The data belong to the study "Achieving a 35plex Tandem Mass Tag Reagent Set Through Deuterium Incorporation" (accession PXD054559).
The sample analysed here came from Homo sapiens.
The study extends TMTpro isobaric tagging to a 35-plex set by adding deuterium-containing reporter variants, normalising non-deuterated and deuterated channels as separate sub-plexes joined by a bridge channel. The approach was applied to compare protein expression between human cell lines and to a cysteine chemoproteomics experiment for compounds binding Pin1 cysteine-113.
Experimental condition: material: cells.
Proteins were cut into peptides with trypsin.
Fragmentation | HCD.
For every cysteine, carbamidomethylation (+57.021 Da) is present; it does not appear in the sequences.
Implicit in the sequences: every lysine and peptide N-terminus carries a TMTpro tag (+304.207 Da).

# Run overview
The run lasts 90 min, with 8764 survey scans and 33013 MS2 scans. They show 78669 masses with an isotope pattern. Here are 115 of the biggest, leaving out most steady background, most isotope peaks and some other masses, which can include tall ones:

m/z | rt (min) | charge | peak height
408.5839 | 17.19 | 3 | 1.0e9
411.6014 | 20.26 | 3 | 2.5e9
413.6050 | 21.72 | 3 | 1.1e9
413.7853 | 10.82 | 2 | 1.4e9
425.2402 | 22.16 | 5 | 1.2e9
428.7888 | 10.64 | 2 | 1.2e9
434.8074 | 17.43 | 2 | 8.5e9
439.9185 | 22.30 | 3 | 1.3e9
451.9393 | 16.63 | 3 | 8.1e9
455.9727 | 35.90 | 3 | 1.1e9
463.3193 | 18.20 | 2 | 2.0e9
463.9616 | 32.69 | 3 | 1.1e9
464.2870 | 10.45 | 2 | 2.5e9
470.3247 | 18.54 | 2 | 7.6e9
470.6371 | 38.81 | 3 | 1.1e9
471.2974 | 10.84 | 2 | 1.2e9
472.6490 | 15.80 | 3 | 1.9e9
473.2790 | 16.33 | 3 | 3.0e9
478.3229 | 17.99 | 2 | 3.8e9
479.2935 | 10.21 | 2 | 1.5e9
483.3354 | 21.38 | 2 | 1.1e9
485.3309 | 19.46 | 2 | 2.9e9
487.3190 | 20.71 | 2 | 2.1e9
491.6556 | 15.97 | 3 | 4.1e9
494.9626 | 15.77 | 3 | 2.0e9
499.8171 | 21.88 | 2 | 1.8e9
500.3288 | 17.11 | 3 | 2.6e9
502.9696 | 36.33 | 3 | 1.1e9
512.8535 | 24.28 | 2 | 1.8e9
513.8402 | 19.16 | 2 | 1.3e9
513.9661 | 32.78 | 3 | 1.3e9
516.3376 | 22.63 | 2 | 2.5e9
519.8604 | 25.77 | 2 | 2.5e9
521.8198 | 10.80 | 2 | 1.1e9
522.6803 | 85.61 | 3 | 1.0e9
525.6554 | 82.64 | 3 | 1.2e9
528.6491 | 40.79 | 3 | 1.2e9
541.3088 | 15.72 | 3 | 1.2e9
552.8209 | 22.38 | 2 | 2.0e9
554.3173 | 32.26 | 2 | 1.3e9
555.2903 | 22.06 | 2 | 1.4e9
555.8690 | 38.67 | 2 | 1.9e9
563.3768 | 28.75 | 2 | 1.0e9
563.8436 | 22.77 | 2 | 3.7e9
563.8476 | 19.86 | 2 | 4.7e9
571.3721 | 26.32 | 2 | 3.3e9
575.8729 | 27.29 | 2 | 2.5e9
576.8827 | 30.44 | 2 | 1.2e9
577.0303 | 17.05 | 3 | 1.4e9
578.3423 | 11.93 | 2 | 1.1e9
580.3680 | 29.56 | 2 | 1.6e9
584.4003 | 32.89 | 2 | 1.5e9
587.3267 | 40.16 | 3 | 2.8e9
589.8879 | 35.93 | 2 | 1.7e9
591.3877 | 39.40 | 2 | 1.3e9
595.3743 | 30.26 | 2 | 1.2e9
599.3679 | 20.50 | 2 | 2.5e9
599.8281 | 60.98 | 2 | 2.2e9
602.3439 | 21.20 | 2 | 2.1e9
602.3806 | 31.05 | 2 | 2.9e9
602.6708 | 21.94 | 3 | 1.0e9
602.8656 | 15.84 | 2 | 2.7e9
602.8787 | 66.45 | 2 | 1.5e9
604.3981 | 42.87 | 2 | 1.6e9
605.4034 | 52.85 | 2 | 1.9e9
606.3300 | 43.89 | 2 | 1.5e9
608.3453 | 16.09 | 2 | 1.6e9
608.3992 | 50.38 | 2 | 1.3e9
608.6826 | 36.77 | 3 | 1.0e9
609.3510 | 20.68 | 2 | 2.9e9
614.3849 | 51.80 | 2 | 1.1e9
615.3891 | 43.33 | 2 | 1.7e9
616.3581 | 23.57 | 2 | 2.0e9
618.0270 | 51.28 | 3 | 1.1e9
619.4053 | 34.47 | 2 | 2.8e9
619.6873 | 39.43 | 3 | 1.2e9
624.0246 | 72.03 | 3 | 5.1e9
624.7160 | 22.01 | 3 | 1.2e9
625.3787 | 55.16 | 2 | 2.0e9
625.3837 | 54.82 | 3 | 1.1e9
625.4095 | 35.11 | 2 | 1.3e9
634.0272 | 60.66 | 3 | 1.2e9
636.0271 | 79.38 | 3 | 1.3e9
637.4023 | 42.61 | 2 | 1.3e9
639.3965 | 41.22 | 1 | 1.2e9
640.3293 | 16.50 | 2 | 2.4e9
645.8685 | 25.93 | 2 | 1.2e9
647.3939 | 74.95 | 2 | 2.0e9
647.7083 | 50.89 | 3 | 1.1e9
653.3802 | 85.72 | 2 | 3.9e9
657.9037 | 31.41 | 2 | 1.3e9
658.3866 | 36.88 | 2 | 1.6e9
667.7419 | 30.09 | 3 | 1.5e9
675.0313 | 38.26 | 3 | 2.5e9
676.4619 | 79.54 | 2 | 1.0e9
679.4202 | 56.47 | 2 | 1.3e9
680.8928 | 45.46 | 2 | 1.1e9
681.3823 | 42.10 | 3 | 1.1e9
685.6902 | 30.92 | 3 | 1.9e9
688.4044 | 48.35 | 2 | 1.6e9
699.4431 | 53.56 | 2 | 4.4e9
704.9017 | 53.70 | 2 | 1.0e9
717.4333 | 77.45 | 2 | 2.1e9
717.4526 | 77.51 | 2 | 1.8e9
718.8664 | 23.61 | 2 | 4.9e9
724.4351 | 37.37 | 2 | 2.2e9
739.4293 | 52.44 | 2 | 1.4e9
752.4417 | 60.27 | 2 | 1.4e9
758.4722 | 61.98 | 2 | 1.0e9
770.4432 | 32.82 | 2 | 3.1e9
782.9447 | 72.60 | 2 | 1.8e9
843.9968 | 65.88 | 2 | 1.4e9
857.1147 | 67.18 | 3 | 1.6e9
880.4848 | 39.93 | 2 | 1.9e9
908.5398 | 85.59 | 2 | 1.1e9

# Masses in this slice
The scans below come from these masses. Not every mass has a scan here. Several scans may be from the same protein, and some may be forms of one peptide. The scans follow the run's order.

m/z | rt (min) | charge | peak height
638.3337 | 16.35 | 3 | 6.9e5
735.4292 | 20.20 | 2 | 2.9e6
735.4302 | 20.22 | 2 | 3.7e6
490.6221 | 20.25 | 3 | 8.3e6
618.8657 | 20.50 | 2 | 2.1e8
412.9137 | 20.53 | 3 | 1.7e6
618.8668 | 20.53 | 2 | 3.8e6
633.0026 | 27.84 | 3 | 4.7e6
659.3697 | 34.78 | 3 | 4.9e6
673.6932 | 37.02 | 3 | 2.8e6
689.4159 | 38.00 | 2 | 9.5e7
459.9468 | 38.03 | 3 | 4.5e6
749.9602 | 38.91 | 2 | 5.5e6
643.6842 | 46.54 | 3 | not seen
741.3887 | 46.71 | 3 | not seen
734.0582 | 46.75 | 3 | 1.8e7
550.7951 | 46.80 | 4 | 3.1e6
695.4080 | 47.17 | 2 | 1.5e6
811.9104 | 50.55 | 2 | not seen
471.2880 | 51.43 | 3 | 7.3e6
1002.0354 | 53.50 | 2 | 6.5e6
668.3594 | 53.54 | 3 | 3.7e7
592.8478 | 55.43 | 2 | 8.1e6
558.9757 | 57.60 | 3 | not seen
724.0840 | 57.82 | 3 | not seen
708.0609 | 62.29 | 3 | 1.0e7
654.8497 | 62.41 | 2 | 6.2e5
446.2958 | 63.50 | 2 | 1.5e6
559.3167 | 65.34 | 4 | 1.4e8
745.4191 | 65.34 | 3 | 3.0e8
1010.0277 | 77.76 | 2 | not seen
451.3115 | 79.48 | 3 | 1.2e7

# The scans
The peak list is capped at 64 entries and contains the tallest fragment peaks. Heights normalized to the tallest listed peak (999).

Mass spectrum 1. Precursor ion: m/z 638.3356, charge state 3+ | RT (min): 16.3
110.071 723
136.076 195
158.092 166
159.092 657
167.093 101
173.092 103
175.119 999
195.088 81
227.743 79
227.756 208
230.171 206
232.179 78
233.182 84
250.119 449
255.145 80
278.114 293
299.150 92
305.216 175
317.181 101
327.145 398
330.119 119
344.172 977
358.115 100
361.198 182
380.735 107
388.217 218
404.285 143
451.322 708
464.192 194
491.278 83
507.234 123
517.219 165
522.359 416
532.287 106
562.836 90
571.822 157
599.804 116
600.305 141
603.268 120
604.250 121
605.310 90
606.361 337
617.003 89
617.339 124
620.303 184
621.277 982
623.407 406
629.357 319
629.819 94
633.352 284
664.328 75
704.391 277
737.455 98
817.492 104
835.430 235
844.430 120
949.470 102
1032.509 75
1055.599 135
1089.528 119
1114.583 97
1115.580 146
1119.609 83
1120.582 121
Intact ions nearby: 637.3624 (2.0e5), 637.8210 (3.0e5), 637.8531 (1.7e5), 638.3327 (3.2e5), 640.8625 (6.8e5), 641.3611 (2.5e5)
Potential peptides:
#1 VNDAMNM[+15.9949]GHTAK, 0.99
From: Ubiquinone biosynthesis protein COQ9, mitochondrial (COQ9, O75208)
Peak assignments:
110.071  imm. H
305.216  intact tag
380.735  y4²⁺
404.285  b1
451.322  y1
522.359  y2
605.310  y8²⁺
617.003  p-CH4SO³⁺
617.339  p-CH4SO³⁺ isotope
623.407  y3
633.352  b3
704.391  b4
817.492  y5
835.430  b5
949.470  b6
1032.509  b7-CH4SO

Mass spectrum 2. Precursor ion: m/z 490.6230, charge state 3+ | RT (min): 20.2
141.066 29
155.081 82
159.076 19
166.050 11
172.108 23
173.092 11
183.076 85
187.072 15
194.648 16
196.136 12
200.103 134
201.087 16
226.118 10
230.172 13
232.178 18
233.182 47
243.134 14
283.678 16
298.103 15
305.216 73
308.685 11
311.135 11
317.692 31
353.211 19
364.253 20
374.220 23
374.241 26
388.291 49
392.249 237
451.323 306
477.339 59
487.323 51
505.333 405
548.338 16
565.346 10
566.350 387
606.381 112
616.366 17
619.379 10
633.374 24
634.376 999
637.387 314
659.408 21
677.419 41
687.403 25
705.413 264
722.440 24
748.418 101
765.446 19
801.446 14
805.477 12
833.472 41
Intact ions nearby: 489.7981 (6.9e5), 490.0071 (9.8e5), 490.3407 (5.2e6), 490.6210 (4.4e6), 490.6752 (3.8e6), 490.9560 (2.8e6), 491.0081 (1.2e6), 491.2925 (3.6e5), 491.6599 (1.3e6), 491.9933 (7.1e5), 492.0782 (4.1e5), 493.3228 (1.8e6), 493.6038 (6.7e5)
Potential peptides:
#1 SLEAQADK, 0.99
From: Tropomyosin beta chain (TPM2, P07951)
Peak assignments:
159.076  int AD-CO
172.108  int AQ-CO
173.092  int EA-CO
183.076  int EA-H2O
187.072  int AD
200.103  int AQ
201.087  int EA
243.134  int LE
283.678  y2²⁺
305.216  intact tag
364.253  a1
374.220  y4-H2O²⁺
392.249  b1
451.323  y1
477.339  a2
487.323  b2-H2O
505.333  b2
548.338  y2-H2O
566.350  y2
606.381  a3
616.366  b3-H2O
619.379  y3-H2O
634.376  b3
637.387  y3
677.419  a4
687.403  b4-H2O
705.413  b4
748.418  y4-NH3
765.446  y4
805.477  a5
833.472  b5

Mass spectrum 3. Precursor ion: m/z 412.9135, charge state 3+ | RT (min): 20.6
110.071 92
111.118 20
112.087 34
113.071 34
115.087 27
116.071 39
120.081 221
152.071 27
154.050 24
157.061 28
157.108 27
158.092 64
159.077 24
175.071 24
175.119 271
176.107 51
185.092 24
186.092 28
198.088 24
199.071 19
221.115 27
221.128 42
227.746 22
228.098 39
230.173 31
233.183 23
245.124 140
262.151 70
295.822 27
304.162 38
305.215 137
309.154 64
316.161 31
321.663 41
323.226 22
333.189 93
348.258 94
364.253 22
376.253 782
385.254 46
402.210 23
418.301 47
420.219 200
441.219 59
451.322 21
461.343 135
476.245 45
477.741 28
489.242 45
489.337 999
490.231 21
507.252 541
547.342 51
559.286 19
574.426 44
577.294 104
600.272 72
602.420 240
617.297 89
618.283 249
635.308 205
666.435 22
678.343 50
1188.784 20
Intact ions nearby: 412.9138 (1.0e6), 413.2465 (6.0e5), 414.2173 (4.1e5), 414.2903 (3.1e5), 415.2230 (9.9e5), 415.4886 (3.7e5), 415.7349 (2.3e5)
Potential peptides:
#1 ALLQSSASR, 0.99
From: Proliferation-associated protein 2G4 (PA2G4, Q9UQ80)
Peak assignments:
112.087  imm. R-NH3
157.061  int SS-H2O
157.108  y1-H2O
158.092  y1-NH3
159.077  int SA
175.071  int SS
175.119  y1
245.124  y2-NH3
262.151  y2
305.215  intact tag
309.154  y6-H2O²⁺
316.161  y3-NH3
333.189  y3
348.258  a1
376.253  b1
402.210  y4-H2O
420.219  y4
461.343  a2
489.242  y5-H2O
489.337  b2
507.252  y5
574.426  a3
602.420  b3
617.297  y6-H2O
618.283  y6-NH3
635.308  y6

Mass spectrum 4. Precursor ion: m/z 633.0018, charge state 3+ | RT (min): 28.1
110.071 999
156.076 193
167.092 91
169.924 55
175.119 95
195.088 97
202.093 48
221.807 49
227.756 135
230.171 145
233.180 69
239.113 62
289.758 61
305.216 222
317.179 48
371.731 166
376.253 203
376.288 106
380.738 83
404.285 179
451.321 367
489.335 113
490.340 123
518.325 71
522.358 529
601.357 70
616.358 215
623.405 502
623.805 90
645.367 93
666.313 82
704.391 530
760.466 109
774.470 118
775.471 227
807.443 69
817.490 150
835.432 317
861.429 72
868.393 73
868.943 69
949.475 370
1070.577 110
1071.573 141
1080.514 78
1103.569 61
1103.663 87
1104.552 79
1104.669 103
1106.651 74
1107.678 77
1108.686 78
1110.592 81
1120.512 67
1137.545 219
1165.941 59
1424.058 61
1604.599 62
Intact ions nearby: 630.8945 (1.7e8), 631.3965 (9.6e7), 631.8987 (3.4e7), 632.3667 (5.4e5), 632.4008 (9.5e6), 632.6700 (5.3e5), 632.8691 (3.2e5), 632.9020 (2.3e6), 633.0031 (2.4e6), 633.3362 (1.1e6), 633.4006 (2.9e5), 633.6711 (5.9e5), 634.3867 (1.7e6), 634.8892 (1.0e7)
Against scan 1, this peptide measures about 16.00 Da lighter. The peaks in common include scan 1's b4, b5, b6, y1, y2, y3, y4²⁺ and y5.
Potential peptides:
#1 VNDAMNMGHTAK, 0.99
From: Ubiquinone biosynthesis protein COQ9, mitochondrial (COQ9, O75208)
Peak assignments:
110.071  imm. H
167.092  int GH-CO
195.088  int GH
239.113  int HT
305.216  intact tag
371.731  y4-H2O²⁺
376.288  a1
380.738  y4²⁺
404.285  b1
451.321  y1
518.325  b2
522.358  y2
623.405  y3
704.391  b4
760.466  y4
807.443  a5
817.490  y5
835.432  b5
949.475  b6
1080.514  b7
1120.512  b8-NH3
1137.545  b8

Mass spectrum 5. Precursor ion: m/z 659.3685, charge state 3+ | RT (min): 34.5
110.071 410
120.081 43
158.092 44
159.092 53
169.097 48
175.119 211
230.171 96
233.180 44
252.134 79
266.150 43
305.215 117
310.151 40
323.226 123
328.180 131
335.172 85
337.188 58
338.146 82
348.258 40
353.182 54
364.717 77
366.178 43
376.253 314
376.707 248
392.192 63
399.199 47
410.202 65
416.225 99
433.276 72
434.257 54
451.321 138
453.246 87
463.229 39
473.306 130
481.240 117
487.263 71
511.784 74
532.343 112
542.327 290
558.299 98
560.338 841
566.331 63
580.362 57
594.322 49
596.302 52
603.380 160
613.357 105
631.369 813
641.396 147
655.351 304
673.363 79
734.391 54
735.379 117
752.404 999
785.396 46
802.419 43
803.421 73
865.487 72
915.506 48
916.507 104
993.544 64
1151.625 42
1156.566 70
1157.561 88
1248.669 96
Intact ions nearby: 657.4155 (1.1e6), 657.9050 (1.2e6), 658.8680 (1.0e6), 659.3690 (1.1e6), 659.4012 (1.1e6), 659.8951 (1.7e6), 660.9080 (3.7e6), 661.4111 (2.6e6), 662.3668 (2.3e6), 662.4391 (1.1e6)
Potential peptides:
#1 APSAPPGTGALPPAAPSGR, 0.99
From: Probable E3 ubiquitin-protein ligase IRF2BPL (IRF2BPL, Q9H1B7)
Peak assignments:
158.092  y1-NH3
169.097  int AP
175.119  y1
252.134  int PPG
266.150  int APP
305.215  intact tag
328.180  y7²⁺
337.188  int PPAA
348.258  a1
353.182  int PSAP
376.253  b1
376.707  y8²⁺
399.199  y4-NH3
410.202  int PPGTG
416.225  y4
473.306  b2
481.240  int PPGTGA
487.263  y5
532.343  a3
542.327  b3-H2O
558.299  y6
560.338  b3
603.380  a4
613.357  b4-H2O
631.369  b4
655.351  y7
673.363  y15²⁺
734.391  y8-H2O
735.379  y8-NH3
752.404  y8
865.487  y9
993.544  y11
1151.625  y13
1248.669  y14

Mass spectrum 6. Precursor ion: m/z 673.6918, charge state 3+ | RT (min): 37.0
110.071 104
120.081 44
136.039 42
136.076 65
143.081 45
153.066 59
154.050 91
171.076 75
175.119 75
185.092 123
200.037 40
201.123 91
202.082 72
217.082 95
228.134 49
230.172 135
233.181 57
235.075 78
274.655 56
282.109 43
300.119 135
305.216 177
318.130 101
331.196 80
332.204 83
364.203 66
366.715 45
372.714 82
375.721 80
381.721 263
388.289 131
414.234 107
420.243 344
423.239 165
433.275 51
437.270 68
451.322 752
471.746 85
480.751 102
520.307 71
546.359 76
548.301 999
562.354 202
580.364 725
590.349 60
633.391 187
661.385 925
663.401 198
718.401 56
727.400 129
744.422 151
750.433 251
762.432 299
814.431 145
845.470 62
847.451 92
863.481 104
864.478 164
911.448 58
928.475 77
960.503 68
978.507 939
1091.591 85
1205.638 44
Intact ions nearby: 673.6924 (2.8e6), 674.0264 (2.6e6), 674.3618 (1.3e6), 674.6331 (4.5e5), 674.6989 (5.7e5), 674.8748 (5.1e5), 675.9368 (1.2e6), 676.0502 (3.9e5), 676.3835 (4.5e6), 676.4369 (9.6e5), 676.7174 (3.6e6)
Potential peptides:
#1 DQLTTDLNSM[+15.9949]EK, 0.99
From: Transforming acidic coiled-coil-containing protein 3 (TACC3, Q9Y6A5)
Peak assignments:
202.082  int NS
217.082  int TD
228.134  int LN
235.075  int SM[+15.9949]
300.119  int TTD-H2O
305.216  intact tag
318.130  int TTD
332.204  y3-CH4SO²⁺
364.203  y3²⁺
420.243  b1
451.322  y1
520.307  a2
548.301  b2
562.354  y2-H2O
580.364  y2
633.391  a3
661.385  b3
663.401  y3-CH4SO
727.400  y3
744.422  b4-H2O
750.433  y4-CH4SO
762.432  b4
814.431  y4
845.470  b5-H2O
863.481  b5
864.478  y5-CH4SO
911.448  y5-NH3
928.475  y5
960.503  b6-H2O
978.507  b6
1091.591  b7
1205.638  b8

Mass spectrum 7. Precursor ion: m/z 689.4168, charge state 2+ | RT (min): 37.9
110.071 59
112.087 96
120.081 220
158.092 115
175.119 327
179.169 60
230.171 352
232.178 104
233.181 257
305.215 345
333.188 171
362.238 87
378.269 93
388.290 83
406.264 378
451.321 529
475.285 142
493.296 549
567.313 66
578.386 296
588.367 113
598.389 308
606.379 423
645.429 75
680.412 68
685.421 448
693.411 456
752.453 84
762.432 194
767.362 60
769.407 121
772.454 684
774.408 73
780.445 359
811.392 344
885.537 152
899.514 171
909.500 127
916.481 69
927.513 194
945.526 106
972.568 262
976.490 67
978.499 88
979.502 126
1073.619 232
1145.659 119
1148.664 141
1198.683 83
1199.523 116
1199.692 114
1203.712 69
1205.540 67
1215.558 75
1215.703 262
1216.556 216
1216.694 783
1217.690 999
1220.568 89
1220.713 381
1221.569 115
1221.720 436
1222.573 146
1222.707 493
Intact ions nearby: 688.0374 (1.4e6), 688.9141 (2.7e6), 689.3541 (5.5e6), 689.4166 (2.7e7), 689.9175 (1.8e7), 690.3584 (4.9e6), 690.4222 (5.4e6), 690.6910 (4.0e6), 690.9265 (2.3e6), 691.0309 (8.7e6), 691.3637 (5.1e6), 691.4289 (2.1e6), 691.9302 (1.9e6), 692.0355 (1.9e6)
Potential peptides:
#1 TSISSFK, 0.90
#2 TSLSSFK, 0.05
From: Plastin-1 (PLS1, Q14651) (or a close relative)
Peak assignments under the best match:
120.081  imm. F
305.215  intact tag
378.269  a1
406.264  b1
451.321  y1
475.285  b2-H2O
493.296  b2
578.386  a3
588.367  b3-H2O
598.389  y2
606.379  b3
680.412  p-H2O²⁺
685.421  y3
693.411  b4
752.453  a5
762.432  b5-H2O
772.454  y4
780.445  b5
885.537  y5
899.514  a6
909.500  b6-H2O
927.513  b6
972.568  y6

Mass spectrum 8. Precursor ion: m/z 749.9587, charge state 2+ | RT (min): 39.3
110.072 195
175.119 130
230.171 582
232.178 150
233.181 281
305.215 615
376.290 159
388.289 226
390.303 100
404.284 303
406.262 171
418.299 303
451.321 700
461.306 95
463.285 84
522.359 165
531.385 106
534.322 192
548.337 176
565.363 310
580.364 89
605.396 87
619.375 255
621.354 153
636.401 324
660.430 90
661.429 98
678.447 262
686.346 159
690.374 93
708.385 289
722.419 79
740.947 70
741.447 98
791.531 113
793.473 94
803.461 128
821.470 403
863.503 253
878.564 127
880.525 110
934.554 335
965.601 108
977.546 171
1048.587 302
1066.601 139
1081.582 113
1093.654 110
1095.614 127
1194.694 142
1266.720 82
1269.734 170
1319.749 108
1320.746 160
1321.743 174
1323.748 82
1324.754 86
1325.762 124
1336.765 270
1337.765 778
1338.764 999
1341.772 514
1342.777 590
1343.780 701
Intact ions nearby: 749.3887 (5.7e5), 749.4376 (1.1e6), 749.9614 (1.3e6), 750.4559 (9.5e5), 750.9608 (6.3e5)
Potential peptides:
#1 TGASSLLNK, 0.99
From: Germinal-center associated nuclear protein (MCM3AP, O60318)
Peak assignments:
305.215  intact tag
406.262  b1
451.321  y1
463.285  b2
534.322  b3
548.337  y2-NH3
565.363  y2
621.354  b4
678.447  y3
690.374  b5-H2O
708.385  b5
740.947  p-H2O²⁺
741.447  p-NH3²⁺
791.531  y4
793.473  a6
803.461  b6-H2O
821.470  b6
878.564  y5
934.554  b7
965.601  y6
1093.654  y8

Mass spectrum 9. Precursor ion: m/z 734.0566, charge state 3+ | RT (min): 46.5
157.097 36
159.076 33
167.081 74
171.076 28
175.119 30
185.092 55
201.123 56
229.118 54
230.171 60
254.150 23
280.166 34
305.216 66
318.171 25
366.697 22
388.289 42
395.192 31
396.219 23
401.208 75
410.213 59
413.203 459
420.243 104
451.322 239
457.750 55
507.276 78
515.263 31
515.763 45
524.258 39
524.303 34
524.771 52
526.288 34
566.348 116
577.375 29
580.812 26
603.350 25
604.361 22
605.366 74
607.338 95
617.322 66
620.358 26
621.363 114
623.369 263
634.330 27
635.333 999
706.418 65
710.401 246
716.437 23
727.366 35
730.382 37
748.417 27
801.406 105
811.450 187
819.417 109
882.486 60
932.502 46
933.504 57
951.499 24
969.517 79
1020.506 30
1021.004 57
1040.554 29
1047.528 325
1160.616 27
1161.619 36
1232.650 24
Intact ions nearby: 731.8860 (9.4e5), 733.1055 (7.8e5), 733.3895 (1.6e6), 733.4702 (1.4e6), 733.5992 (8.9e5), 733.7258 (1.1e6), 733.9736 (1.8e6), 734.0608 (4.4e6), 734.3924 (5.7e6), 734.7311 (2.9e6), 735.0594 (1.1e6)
Potential peptides:
#1 DSQPSLDLASATSGDK, 0.99
From: WD repeat-containing protein 44 (WDR44, Q5JSH3)
Peak assignments:
157.097  int PS-CO
159.076  int AS
167.081  int PS-H2O
185.092  int PS
201.123  int SL
229.118  int LD
305.216  intact tag
413.203  int PSLD
420.243  b1
451.322  y1
507.276  b2
526.288  int PSLDL
566.348  y2
607.338  a3
617.322  b3-H2O
623.369  y3
635.333  b3
710.401  y4
801.406  b5-H2O
811.450  y5
819.417  b5
882.486  y6
932.502  b6
969.517  y7
1040.554  y8
1047.528  b7
1160.616  b8
1161.619  b8 isotope

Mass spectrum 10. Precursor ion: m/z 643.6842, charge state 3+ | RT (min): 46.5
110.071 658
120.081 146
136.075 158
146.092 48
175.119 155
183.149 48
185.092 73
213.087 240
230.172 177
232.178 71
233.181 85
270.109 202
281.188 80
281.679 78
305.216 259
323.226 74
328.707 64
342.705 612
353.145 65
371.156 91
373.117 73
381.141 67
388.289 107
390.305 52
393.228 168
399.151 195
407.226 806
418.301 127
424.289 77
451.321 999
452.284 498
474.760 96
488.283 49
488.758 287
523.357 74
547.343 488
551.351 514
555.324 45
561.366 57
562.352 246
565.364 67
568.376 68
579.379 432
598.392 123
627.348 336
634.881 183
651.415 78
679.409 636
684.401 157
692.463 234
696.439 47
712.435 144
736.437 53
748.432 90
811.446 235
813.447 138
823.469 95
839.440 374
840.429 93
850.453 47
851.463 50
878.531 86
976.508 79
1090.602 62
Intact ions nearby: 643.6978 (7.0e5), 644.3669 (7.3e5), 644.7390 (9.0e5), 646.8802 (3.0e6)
Potential peptides:
#1 FVQCPDGELQK, 0.99
From: RuvB-like 2 (RUVBL2, Q9Y230)
Peak assignments:
120.081  imm. F
185.092  int PD-CO
213.087  int PD
270.109  int PDG
281.679  y2-NH3²⁺
305.216  intact tag
373.117  int CPD
399.151  int PDGE
424.289  a1
451.321  y1
452.284  b1
523.357  a2
551.351  b2
561.366  y2-H2O
562.352  y2-NH3
579.379  y2
651.415  a3
679.409  b3
692.463  y3
811.446  a4
839.440  b4
878.531  y5
1090.602  y7

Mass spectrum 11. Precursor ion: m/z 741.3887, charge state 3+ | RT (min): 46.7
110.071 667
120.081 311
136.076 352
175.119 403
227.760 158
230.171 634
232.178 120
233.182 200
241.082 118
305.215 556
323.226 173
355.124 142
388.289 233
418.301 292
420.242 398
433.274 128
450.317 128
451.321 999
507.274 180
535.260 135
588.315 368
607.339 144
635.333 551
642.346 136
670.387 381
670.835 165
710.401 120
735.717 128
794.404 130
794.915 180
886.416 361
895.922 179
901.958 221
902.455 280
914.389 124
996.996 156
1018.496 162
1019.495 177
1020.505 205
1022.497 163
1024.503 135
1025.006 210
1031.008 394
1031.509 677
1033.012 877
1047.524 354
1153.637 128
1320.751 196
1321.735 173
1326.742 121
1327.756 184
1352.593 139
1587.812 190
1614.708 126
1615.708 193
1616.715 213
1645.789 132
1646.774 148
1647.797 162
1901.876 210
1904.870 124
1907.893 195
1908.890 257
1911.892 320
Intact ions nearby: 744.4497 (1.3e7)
Potential peptides: none found

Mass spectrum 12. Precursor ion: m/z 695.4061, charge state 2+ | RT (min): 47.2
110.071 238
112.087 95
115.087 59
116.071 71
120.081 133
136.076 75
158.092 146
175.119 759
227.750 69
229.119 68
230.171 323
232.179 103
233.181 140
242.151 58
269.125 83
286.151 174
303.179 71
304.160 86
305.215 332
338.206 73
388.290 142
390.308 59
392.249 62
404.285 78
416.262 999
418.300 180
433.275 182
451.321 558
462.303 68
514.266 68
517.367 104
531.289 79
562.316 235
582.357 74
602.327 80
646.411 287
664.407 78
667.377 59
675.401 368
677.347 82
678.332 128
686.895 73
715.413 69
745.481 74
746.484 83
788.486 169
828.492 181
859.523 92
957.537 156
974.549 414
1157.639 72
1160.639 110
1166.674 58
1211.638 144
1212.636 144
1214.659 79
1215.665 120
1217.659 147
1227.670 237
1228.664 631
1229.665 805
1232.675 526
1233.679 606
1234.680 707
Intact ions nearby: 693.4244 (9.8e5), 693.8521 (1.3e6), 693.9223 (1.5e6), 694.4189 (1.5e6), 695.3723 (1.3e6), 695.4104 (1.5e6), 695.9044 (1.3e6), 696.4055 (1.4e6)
Potential peptides:
#1 QELLADIQR, 0.99
From: Cytohesin-1 (CYTH1, Q15438)
Peak assignments:
112.087  imm. R-NH3
158.092  y1-NH3
175.119  y1
286.151  y2-NH3
303.179  y2
305.215  intact tag
416.262  y3
433.275  b1
514.266  y4-NH3
531.289  y4
562.316  b2
602.327  y5
675.401  b3
686.895  p-NH3²⁺
715.413  y6
788.486  b4
828.492  y7
859.523  b5
957.537  y8
974.549  b6

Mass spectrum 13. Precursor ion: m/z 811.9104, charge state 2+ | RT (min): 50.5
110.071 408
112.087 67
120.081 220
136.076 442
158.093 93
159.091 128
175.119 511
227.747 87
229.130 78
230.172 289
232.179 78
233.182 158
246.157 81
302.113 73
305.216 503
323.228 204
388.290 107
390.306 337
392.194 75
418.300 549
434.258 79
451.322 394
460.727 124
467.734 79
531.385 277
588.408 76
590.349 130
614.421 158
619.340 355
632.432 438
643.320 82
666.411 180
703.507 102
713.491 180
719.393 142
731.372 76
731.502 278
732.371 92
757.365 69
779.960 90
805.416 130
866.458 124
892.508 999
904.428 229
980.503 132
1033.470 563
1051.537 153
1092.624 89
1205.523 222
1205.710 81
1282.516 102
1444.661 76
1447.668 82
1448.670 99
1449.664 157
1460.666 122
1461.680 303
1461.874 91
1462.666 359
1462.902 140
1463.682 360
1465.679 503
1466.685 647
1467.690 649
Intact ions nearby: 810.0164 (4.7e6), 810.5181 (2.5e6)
Potential peptides:
#1 IGDEFNAYYAR, 0.99
From: Bcl-2-like protein 11 (BCL2L11, O43521)
Peak assignments:
112.087  imm. R-NH3
120.081  imm. F
136.076  imm. Y
158.093  y1-NH3
175.119  y1
229.130  y2-NH3
246.157  y2
305.216  intact tag
390.306  a1
392.194  y3-NH3
418.300  b1
590.349  b3
643.320  y5
719.393  b4
757.365  y6
866.458  b5
904.428  y7
980.503  b6
1033.470  y8
1051.537  b7
1205.523  y10

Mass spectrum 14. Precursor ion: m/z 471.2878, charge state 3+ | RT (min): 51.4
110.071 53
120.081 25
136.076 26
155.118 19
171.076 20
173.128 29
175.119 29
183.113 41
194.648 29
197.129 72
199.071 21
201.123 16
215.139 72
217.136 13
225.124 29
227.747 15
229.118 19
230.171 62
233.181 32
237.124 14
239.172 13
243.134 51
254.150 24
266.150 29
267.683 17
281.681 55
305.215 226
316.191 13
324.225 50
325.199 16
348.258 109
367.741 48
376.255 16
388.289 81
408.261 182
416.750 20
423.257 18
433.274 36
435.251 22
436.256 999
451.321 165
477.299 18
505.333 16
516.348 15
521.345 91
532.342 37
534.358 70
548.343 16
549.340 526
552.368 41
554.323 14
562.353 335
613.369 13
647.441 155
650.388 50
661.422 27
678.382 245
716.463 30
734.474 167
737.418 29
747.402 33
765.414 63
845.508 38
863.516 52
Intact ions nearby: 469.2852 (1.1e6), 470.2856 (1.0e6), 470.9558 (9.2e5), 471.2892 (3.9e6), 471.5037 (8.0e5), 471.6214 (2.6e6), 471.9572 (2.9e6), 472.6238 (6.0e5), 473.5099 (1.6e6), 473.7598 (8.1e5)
Potential peptides:
#1 MIESLT[-18.0106]K, 0.90
From: RuvB-like 2 (RUVBL2, Q9Y230)
Peak assignments:
173.128  int SL-CO
183.113  int SL-H2O
197.129  int LT[-18.0106]
201.123  int SL
215.139  int IE-CO
225.124  int IE-H2O
243.134  int IE
267.683  y2²⁺
305.215  intact tag
324.225  y3²⁺
367.741  y4²⁺
408.261  a1
423.257  y5-H2O²⁺
436.256  b1
451.321  y1
516.348  y2-H2O
521.345  a2
534.358  y2
549.340  b2
647.441  y3
650.388  a3
678.382  b3
716.463  y4-H2O
734.474  y4
737.418  a4
747.402  b4-H2O
765.414  b4
845.508  y5-H2O
863.516  y5

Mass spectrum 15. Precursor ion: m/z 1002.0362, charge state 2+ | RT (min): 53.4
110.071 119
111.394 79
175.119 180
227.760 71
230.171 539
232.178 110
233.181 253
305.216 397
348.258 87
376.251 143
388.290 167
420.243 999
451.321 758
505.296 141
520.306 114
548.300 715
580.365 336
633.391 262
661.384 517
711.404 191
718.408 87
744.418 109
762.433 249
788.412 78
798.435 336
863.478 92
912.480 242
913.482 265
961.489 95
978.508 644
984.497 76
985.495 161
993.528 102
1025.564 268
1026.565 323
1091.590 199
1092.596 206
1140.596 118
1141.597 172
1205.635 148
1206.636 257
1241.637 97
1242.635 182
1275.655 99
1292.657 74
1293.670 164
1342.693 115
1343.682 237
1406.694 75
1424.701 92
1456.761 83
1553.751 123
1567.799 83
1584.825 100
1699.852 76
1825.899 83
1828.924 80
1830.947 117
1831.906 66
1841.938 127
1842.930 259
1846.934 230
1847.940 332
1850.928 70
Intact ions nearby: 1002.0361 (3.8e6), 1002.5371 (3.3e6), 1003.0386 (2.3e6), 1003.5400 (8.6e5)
Relative to scan 6, the neutral mass is about 16.00 Da lighter. Recurring here: scan 6's b3, b4, b5, b6, b7, b8, y1 and y2. Shifted by that mass: scan 6's y3 to 711.404, y4 to 798.435, y5 to 912.480.
Potential peptides:
#1 DQLTTDLNSMEK, 0.99
From: Transforming acidic coiled-coil-containing protein 3 (TACC3, Q9Y6A5)
Peak assignments:
305.216  intact tag
420.243  b1
451.321  y1
520.306  a2
548.300  b2
580.365  y2
633.391  a3
661.384  b3
711.404  y3
744.418  b4-H2O
762.433  b4
798.435  y4
863.478  b5
912.480  y5
913.482  y5 isotope
961.489  b6-NH3
978.508  b6
993.528  p-NH3²⁺
1025.564  y6
1026.565  y6 isotope
1091.590  b7
1092.596  b7 isotope
1140.596  y7
1205.635  b8
1241.637  y8
1292.657  b9
1342.693  y9
1406.694  b10-NH3

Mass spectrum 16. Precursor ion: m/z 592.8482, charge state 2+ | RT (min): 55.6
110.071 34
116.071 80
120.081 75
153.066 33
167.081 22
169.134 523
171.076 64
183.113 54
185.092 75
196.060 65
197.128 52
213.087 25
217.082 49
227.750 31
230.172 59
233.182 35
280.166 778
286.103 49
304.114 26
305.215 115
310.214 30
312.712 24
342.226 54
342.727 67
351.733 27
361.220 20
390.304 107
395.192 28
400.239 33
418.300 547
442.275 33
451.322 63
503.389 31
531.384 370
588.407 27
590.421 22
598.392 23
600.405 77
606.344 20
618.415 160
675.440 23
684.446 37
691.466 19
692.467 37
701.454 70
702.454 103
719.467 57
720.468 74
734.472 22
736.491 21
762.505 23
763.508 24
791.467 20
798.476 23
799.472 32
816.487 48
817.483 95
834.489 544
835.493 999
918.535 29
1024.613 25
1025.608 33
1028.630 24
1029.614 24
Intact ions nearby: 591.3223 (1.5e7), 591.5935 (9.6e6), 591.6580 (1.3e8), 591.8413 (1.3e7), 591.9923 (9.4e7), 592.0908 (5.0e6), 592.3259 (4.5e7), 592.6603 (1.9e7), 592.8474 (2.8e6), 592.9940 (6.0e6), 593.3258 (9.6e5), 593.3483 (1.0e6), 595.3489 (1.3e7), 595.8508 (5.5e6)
Potential peptides: no reliable match

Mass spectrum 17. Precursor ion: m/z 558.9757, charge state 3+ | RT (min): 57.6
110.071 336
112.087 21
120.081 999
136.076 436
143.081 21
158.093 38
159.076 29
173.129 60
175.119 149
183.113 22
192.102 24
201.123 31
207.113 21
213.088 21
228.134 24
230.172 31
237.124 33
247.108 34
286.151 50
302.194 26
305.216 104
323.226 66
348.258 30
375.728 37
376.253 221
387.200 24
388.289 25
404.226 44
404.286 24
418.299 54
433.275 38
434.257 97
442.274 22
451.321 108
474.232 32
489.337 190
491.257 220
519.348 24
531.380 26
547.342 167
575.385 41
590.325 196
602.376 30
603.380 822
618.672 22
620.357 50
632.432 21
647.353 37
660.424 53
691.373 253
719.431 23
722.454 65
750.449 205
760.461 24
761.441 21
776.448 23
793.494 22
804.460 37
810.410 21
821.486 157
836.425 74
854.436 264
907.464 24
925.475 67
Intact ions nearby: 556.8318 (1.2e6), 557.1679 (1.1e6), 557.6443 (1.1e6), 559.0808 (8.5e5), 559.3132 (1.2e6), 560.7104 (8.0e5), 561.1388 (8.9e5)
Potential peptides:
#1 ALNFAYTVSTQR, 0.99
From: Germinal-center associated nuclear protein (MCM3AP, O60318)
Peak assignments:
112.087  imm. R-NH3
120.081  imm. F
136.076  imm. Y
158.093  y1-NH3
173.129  int TV-CO
175.119  y1
183.113  int TV-H2O
201.123  int TV
228.134  int LN
237.124  y4-H2O²⁺
286.151  y2-NH3
305.216  intact tag
348.258  a1
376.253  b1
387.200  y3-NH3
404.226  y3
474.232  y4-NH3
489.337  b2
491.257  y4
575.385  a3
590.325  y5
603.380  b3
691.373  y6
722.454  a4
750.449  b4
793.494  a5
804.460  b5-NH3
821.486  b5
836.425  y7-H2O
854.436  y7
907.464  y8-H2O
925.475  y8

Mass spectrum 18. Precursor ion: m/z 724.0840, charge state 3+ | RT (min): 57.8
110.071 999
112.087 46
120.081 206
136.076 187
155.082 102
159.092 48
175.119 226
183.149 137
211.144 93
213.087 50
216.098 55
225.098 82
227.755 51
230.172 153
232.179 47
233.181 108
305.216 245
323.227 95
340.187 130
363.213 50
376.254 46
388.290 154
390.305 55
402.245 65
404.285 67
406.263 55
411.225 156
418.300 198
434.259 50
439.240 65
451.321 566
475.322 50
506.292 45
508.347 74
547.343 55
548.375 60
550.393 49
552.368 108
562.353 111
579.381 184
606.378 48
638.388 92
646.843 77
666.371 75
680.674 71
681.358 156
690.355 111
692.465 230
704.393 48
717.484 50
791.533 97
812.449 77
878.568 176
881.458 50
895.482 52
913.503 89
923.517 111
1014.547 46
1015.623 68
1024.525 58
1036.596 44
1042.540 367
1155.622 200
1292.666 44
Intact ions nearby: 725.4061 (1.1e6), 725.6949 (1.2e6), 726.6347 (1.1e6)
Potential peptides:
#1 LGYSSTEIHSVLQK, 0.99
From: Endoribonuclease ZC3H12A (ZC3H12A, Q5D1E8)
Peak assignments:
110.071  imm. H
136.076  imm. Y
225.098  int HS
305.216  intact tag
390.305  a1
418.300  b1
451.321  y1
475.322  b2
562.353  y2-NH3
579.381  y2
638.388  b3
646.843  b9²⁺
681.358  b10-H2O²⁺
690.355  b10²⁺
692.465  y3
791.533  y4
812.449  b5
878.568  y5
895.482  b6-H2O
913.503  b6
1014.547  a7
1015.623  y6
1024.525  b7-H2O
1042.540  b7
1155.622  b8

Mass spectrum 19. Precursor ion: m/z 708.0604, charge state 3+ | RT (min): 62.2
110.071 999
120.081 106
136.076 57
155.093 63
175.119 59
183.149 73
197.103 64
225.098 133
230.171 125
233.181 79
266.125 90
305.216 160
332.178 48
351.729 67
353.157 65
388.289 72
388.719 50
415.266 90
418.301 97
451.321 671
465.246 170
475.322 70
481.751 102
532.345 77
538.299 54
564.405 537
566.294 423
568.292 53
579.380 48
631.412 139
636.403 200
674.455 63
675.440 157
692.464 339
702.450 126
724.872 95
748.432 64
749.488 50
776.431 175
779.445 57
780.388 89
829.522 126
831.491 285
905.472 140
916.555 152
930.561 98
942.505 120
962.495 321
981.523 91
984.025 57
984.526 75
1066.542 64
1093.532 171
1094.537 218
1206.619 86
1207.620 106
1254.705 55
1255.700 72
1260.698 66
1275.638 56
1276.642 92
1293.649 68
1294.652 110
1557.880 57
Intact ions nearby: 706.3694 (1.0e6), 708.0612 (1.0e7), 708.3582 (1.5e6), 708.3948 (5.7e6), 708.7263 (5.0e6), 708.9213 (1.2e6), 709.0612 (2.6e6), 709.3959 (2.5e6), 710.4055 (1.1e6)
Potential peptides:
#1 CTPIEGMLSHQLK, 0.99
From: Proliferation-associated protein 2G4 (PA2G4, Q9UQ80)
Peak assignments:
110.071  imm. H
197.103  int SH-CO
225.098  int SH
266.125  int HQ
305.216  intact tag
353.157  int SHQ
415.266  y4²⁺
451.321  y1
465.246  b1
538.299  a2
564.405  y2
566.294  b2
674.455  y3-H2O
675.440  y3-NH3
692.464  y3
748.432  a4
776.431  b4
829.522  y4
905.472  b5
916.555  y5
962.495  b6
1093.532  b7
1094.537  b7 isotope
1206.619  b8
1207.620  b8 isotope
1275.638  b9-H2O
1293.649  b9

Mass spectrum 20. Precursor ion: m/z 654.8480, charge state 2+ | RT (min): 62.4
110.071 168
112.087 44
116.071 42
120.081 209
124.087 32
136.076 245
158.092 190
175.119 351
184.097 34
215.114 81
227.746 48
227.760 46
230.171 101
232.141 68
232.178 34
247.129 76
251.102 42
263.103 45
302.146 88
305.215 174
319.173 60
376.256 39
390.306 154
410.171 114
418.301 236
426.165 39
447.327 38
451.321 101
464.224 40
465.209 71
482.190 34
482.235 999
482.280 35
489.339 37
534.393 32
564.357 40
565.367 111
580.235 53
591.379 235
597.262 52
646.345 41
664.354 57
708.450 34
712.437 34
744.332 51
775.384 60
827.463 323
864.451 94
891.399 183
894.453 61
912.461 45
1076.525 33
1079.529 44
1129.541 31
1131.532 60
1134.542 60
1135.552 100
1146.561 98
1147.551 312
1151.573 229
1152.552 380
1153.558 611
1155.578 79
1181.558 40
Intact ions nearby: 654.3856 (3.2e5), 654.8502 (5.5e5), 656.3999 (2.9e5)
Potential peptides:
#1 IFFDYSGR, 0.99
From: Cytoplasmic dynein 1 intermediate chain 2 (DYNC1I2, Q13409) (or a close relative)
Peak assignments:
112.087  imm. R-NH3
120.081  imm. F
136.076  imm. Y
158.092  y1-NH3
175.119  y1
215.114  y2-NH3
232.141  y2
251.102  int YS
263.103  int FD
302.146  y3-NH3
305.215  intact tag
319.173  y3
390.306  a1
410.171  int FFD
418.301  b1
426.165  int FDY
464.224  y4-H2O
465.209  y4-NH3
482.235  y4
565.367  b2
580.235  y5-NH3
597.262  y5
712.437  b3
744.332  y6
827.463  b4
891.399  y7

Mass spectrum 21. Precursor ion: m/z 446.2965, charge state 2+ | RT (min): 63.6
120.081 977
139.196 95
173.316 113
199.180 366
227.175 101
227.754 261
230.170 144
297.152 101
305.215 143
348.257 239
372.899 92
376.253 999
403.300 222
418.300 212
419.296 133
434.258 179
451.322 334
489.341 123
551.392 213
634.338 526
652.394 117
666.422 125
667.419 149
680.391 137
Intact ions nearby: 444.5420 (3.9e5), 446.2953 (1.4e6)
Potential peptides: unidentified

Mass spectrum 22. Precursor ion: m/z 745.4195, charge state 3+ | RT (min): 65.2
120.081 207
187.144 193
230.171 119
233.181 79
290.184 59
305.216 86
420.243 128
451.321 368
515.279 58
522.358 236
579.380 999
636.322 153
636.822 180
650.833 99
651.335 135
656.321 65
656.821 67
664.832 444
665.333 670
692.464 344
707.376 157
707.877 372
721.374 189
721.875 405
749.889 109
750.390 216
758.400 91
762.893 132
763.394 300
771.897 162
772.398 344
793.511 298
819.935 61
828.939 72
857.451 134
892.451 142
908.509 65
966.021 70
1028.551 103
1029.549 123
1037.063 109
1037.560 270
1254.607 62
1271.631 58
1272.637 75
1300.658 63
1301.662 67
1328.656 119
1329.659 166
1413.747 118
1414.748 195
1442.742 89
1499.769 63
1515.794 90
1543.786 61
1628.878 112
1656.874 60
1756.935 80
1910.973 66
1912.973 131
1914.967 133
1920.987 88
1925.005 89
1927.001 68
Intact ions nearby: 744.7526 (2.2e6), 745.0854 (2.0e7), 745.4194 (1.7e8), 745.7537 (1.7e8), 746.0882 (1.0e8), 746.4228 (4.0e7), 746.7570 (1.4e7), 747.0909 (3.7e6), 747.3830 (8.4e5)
Potential peptides:
#1 DREGFFTNGLTLGAK, 0.99
From: Profilin-2 (PFN2, P35080)
Peak assignments:
120.081  imm. F
305.216  intact tag
420.243  b1
451.321  y1
522.358  y2
579.380  y3
636.322  b8²⁺
636.822  b8²⁺ isotope
656.321  b9-NH3²⁺
656.821  b9-NH3²⁺ isotope
664.832  b9²⁺
665.333  b9²⁺ isotope
692.464  y4
721.374  b10²⁺
762.893  b11-H2O²⁺
771.897  b11²⁺
793.511  y5
1254.607  b8-NH3
1271.631  b8
1272.637  b8 isotope
1300.658  a9
1301.662  a9 isotope
1328.656  b9
1329.659  b9 isotope

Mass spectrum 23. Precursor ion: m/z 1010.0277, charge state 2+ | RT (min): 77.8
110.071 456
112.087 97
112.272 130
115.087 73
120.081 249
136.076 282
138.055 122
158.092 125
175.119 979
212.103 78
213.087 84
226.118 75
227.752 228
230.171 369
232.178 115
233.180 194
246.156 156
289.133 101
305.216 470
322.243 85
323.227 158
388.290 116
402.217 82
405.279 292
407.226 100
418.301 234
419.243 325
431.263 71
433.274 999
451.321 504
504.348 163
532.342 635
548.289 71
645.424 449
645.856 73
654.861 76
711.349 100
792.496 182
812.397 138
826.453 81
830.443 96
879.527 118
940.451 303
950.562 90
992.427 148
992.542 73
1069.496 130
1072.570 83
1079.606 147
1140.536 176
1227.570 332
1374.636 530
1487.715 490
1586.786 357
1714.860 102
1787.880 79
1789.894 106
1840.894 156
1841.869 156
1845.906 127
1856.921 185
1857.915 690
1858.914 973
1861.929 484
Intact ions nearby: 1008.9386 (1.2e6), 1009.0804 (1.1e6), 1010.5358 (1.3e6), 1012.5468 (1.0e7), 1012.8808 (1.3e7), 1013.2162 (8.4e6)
Potential peptides:
#1 QVIFSAEQTYELMR, 0.99
From: Nuclear pore complex protein Nup85 (NUP85, Q9BW27)
Peak assignments:
112.087  imm. R-NH3
120.081  imm. F
136.076  imm. Y
158.092  y1-NH3
175.119  y1
289.133  y2-NH3
305.216  intact tag
402.217  y3-NH3
405.279  a1
419.243  y3
433.274  b1
504.348  a2
532.342  b2
548.289  y4
645.424  b3
711.349  y5
792.496  b4
812.397  y6
879.527  b5
940.451  y7
950.562  b6
1069.496  y8
1079.606  b7
1140.536  y9
1227.570  y10
1374.636  y11
1487.715  y12
1586.786  y13

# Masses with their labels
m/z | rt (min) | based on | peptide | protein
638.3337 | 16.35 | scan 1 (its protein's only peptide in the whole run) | VNDAMNM[+15.9949]GHTAK | COQ9 (rests on one peptide)
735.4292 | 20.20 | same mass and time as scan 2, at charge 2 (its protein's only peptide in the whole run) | SLEAQADK | TPM2 (rests on one peptide)
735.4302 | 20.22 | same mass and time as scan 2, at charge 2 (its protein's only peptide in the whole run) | SLEAQADK | TPM2 (rests on one peptide)
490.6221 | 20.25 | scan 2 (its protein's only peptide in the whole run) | SLEAQADK | TPM2 (rests on one peptide)
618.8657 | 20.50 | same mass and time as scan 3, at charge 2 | ALLQSSASR | PA2G4
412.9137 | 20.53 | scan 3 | ALLQSSASR | PA2G4
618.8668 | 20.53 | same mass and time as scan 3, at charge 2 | ALLQSSASR | PA2G4
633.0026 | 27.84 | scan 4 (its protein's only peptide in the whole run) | VNDAMNMGHTAK | COQ9 (rests on one peptide)
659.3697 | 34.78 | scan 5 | APSAPPGTGALPPAAPSGR | IRF2BPL
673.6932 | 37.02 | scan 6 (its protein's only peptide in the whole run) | DQLTTDLNSM[+15.9949]EK | TACC3 (rests on one peptide)
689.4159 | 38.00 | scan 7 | TSISSFK | PLS1 (or a close relative)
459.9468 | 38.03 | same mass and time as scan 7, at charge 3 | TSISSFK | PLS1 (or a close relative)
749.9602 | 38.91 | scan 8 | TGASSLLNK | MCM3AP
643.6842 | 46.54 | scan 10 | FVQCPDGELQK | RUVBL2
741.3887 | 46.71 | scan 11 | unlabelled | -
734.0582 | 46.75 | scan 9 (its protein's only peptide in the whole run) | DSQPSLDLASATSGDK | WDR44 (rests on one peptide)
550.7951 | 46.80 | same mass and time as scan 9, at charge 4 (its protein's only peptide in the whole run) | DSQPSLDLASATSGDK | WDR44 (rests on one peptide)
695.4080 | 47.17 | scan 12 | QELLADIQR | CYTH1
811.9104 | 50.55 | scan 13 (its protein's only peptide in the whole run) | IGDEFNAYYAR | BCL2L11 (rests on one peptide)
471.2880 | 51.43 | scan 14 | MIESLT[-18.0106]K | RUVBL2
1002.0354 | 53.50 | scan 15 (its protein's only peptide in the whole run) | DQLTTDLNSMEK | TACC3 (rests on one peptide)
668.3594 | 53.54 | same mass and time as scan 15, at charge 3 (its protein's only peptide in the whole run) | DQLTTDLNSMEK | TACC3 (rests on one peptide)
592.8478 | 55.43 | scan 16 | unlabelled | -
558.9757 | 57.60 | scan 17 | ALNFAYTVSTQR | MCM3AP
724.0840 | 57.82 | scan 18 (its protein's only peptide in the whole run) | LGYSSTEIHSVLQK | ZC3H12A (rests on one peptide)
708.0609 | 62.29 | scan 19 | CTPIEGMLSHQLK | PA2G4
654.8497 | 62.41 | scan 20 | IFFDYSGR | DYNC1I2 (or a close relative)
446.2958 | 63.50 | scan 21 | unlabelled | -
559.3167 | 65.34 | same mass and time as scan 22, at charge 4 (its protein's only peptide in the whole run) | DREGFFTNGLTLGAK | PFN2 (rests on one peptide)
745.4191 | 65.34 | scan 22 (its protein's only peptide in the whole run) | DREGFFTNGLTLGAK | PFN2 (rests on one peptide)
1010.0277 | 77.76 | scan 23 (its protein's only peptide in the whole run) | QVIFSAEQTYELMR | NUP85 (rests on one peptide)
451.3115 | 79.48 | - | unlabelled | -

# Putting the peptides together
- Scans 3 and 19: 2 peptides of Proliferation-associated protein 2G4 (PA2G4, Q9UQ80). These scans cover residues 179-191 and 356-364 of its 394 residues.
- Scans 8 and 17: 2 peptides of Germinal-center associated nuclear protein (MCM3AP, O60318). These scans cover residues 547-555 and 884-895 of its 1980 residues.
- Scans 10 and 14: 2 peptides of RuvB-like 2 (RUVBL2, Q9Y230). These scans cover residues 178-184 and 224-234 of its 463 residues.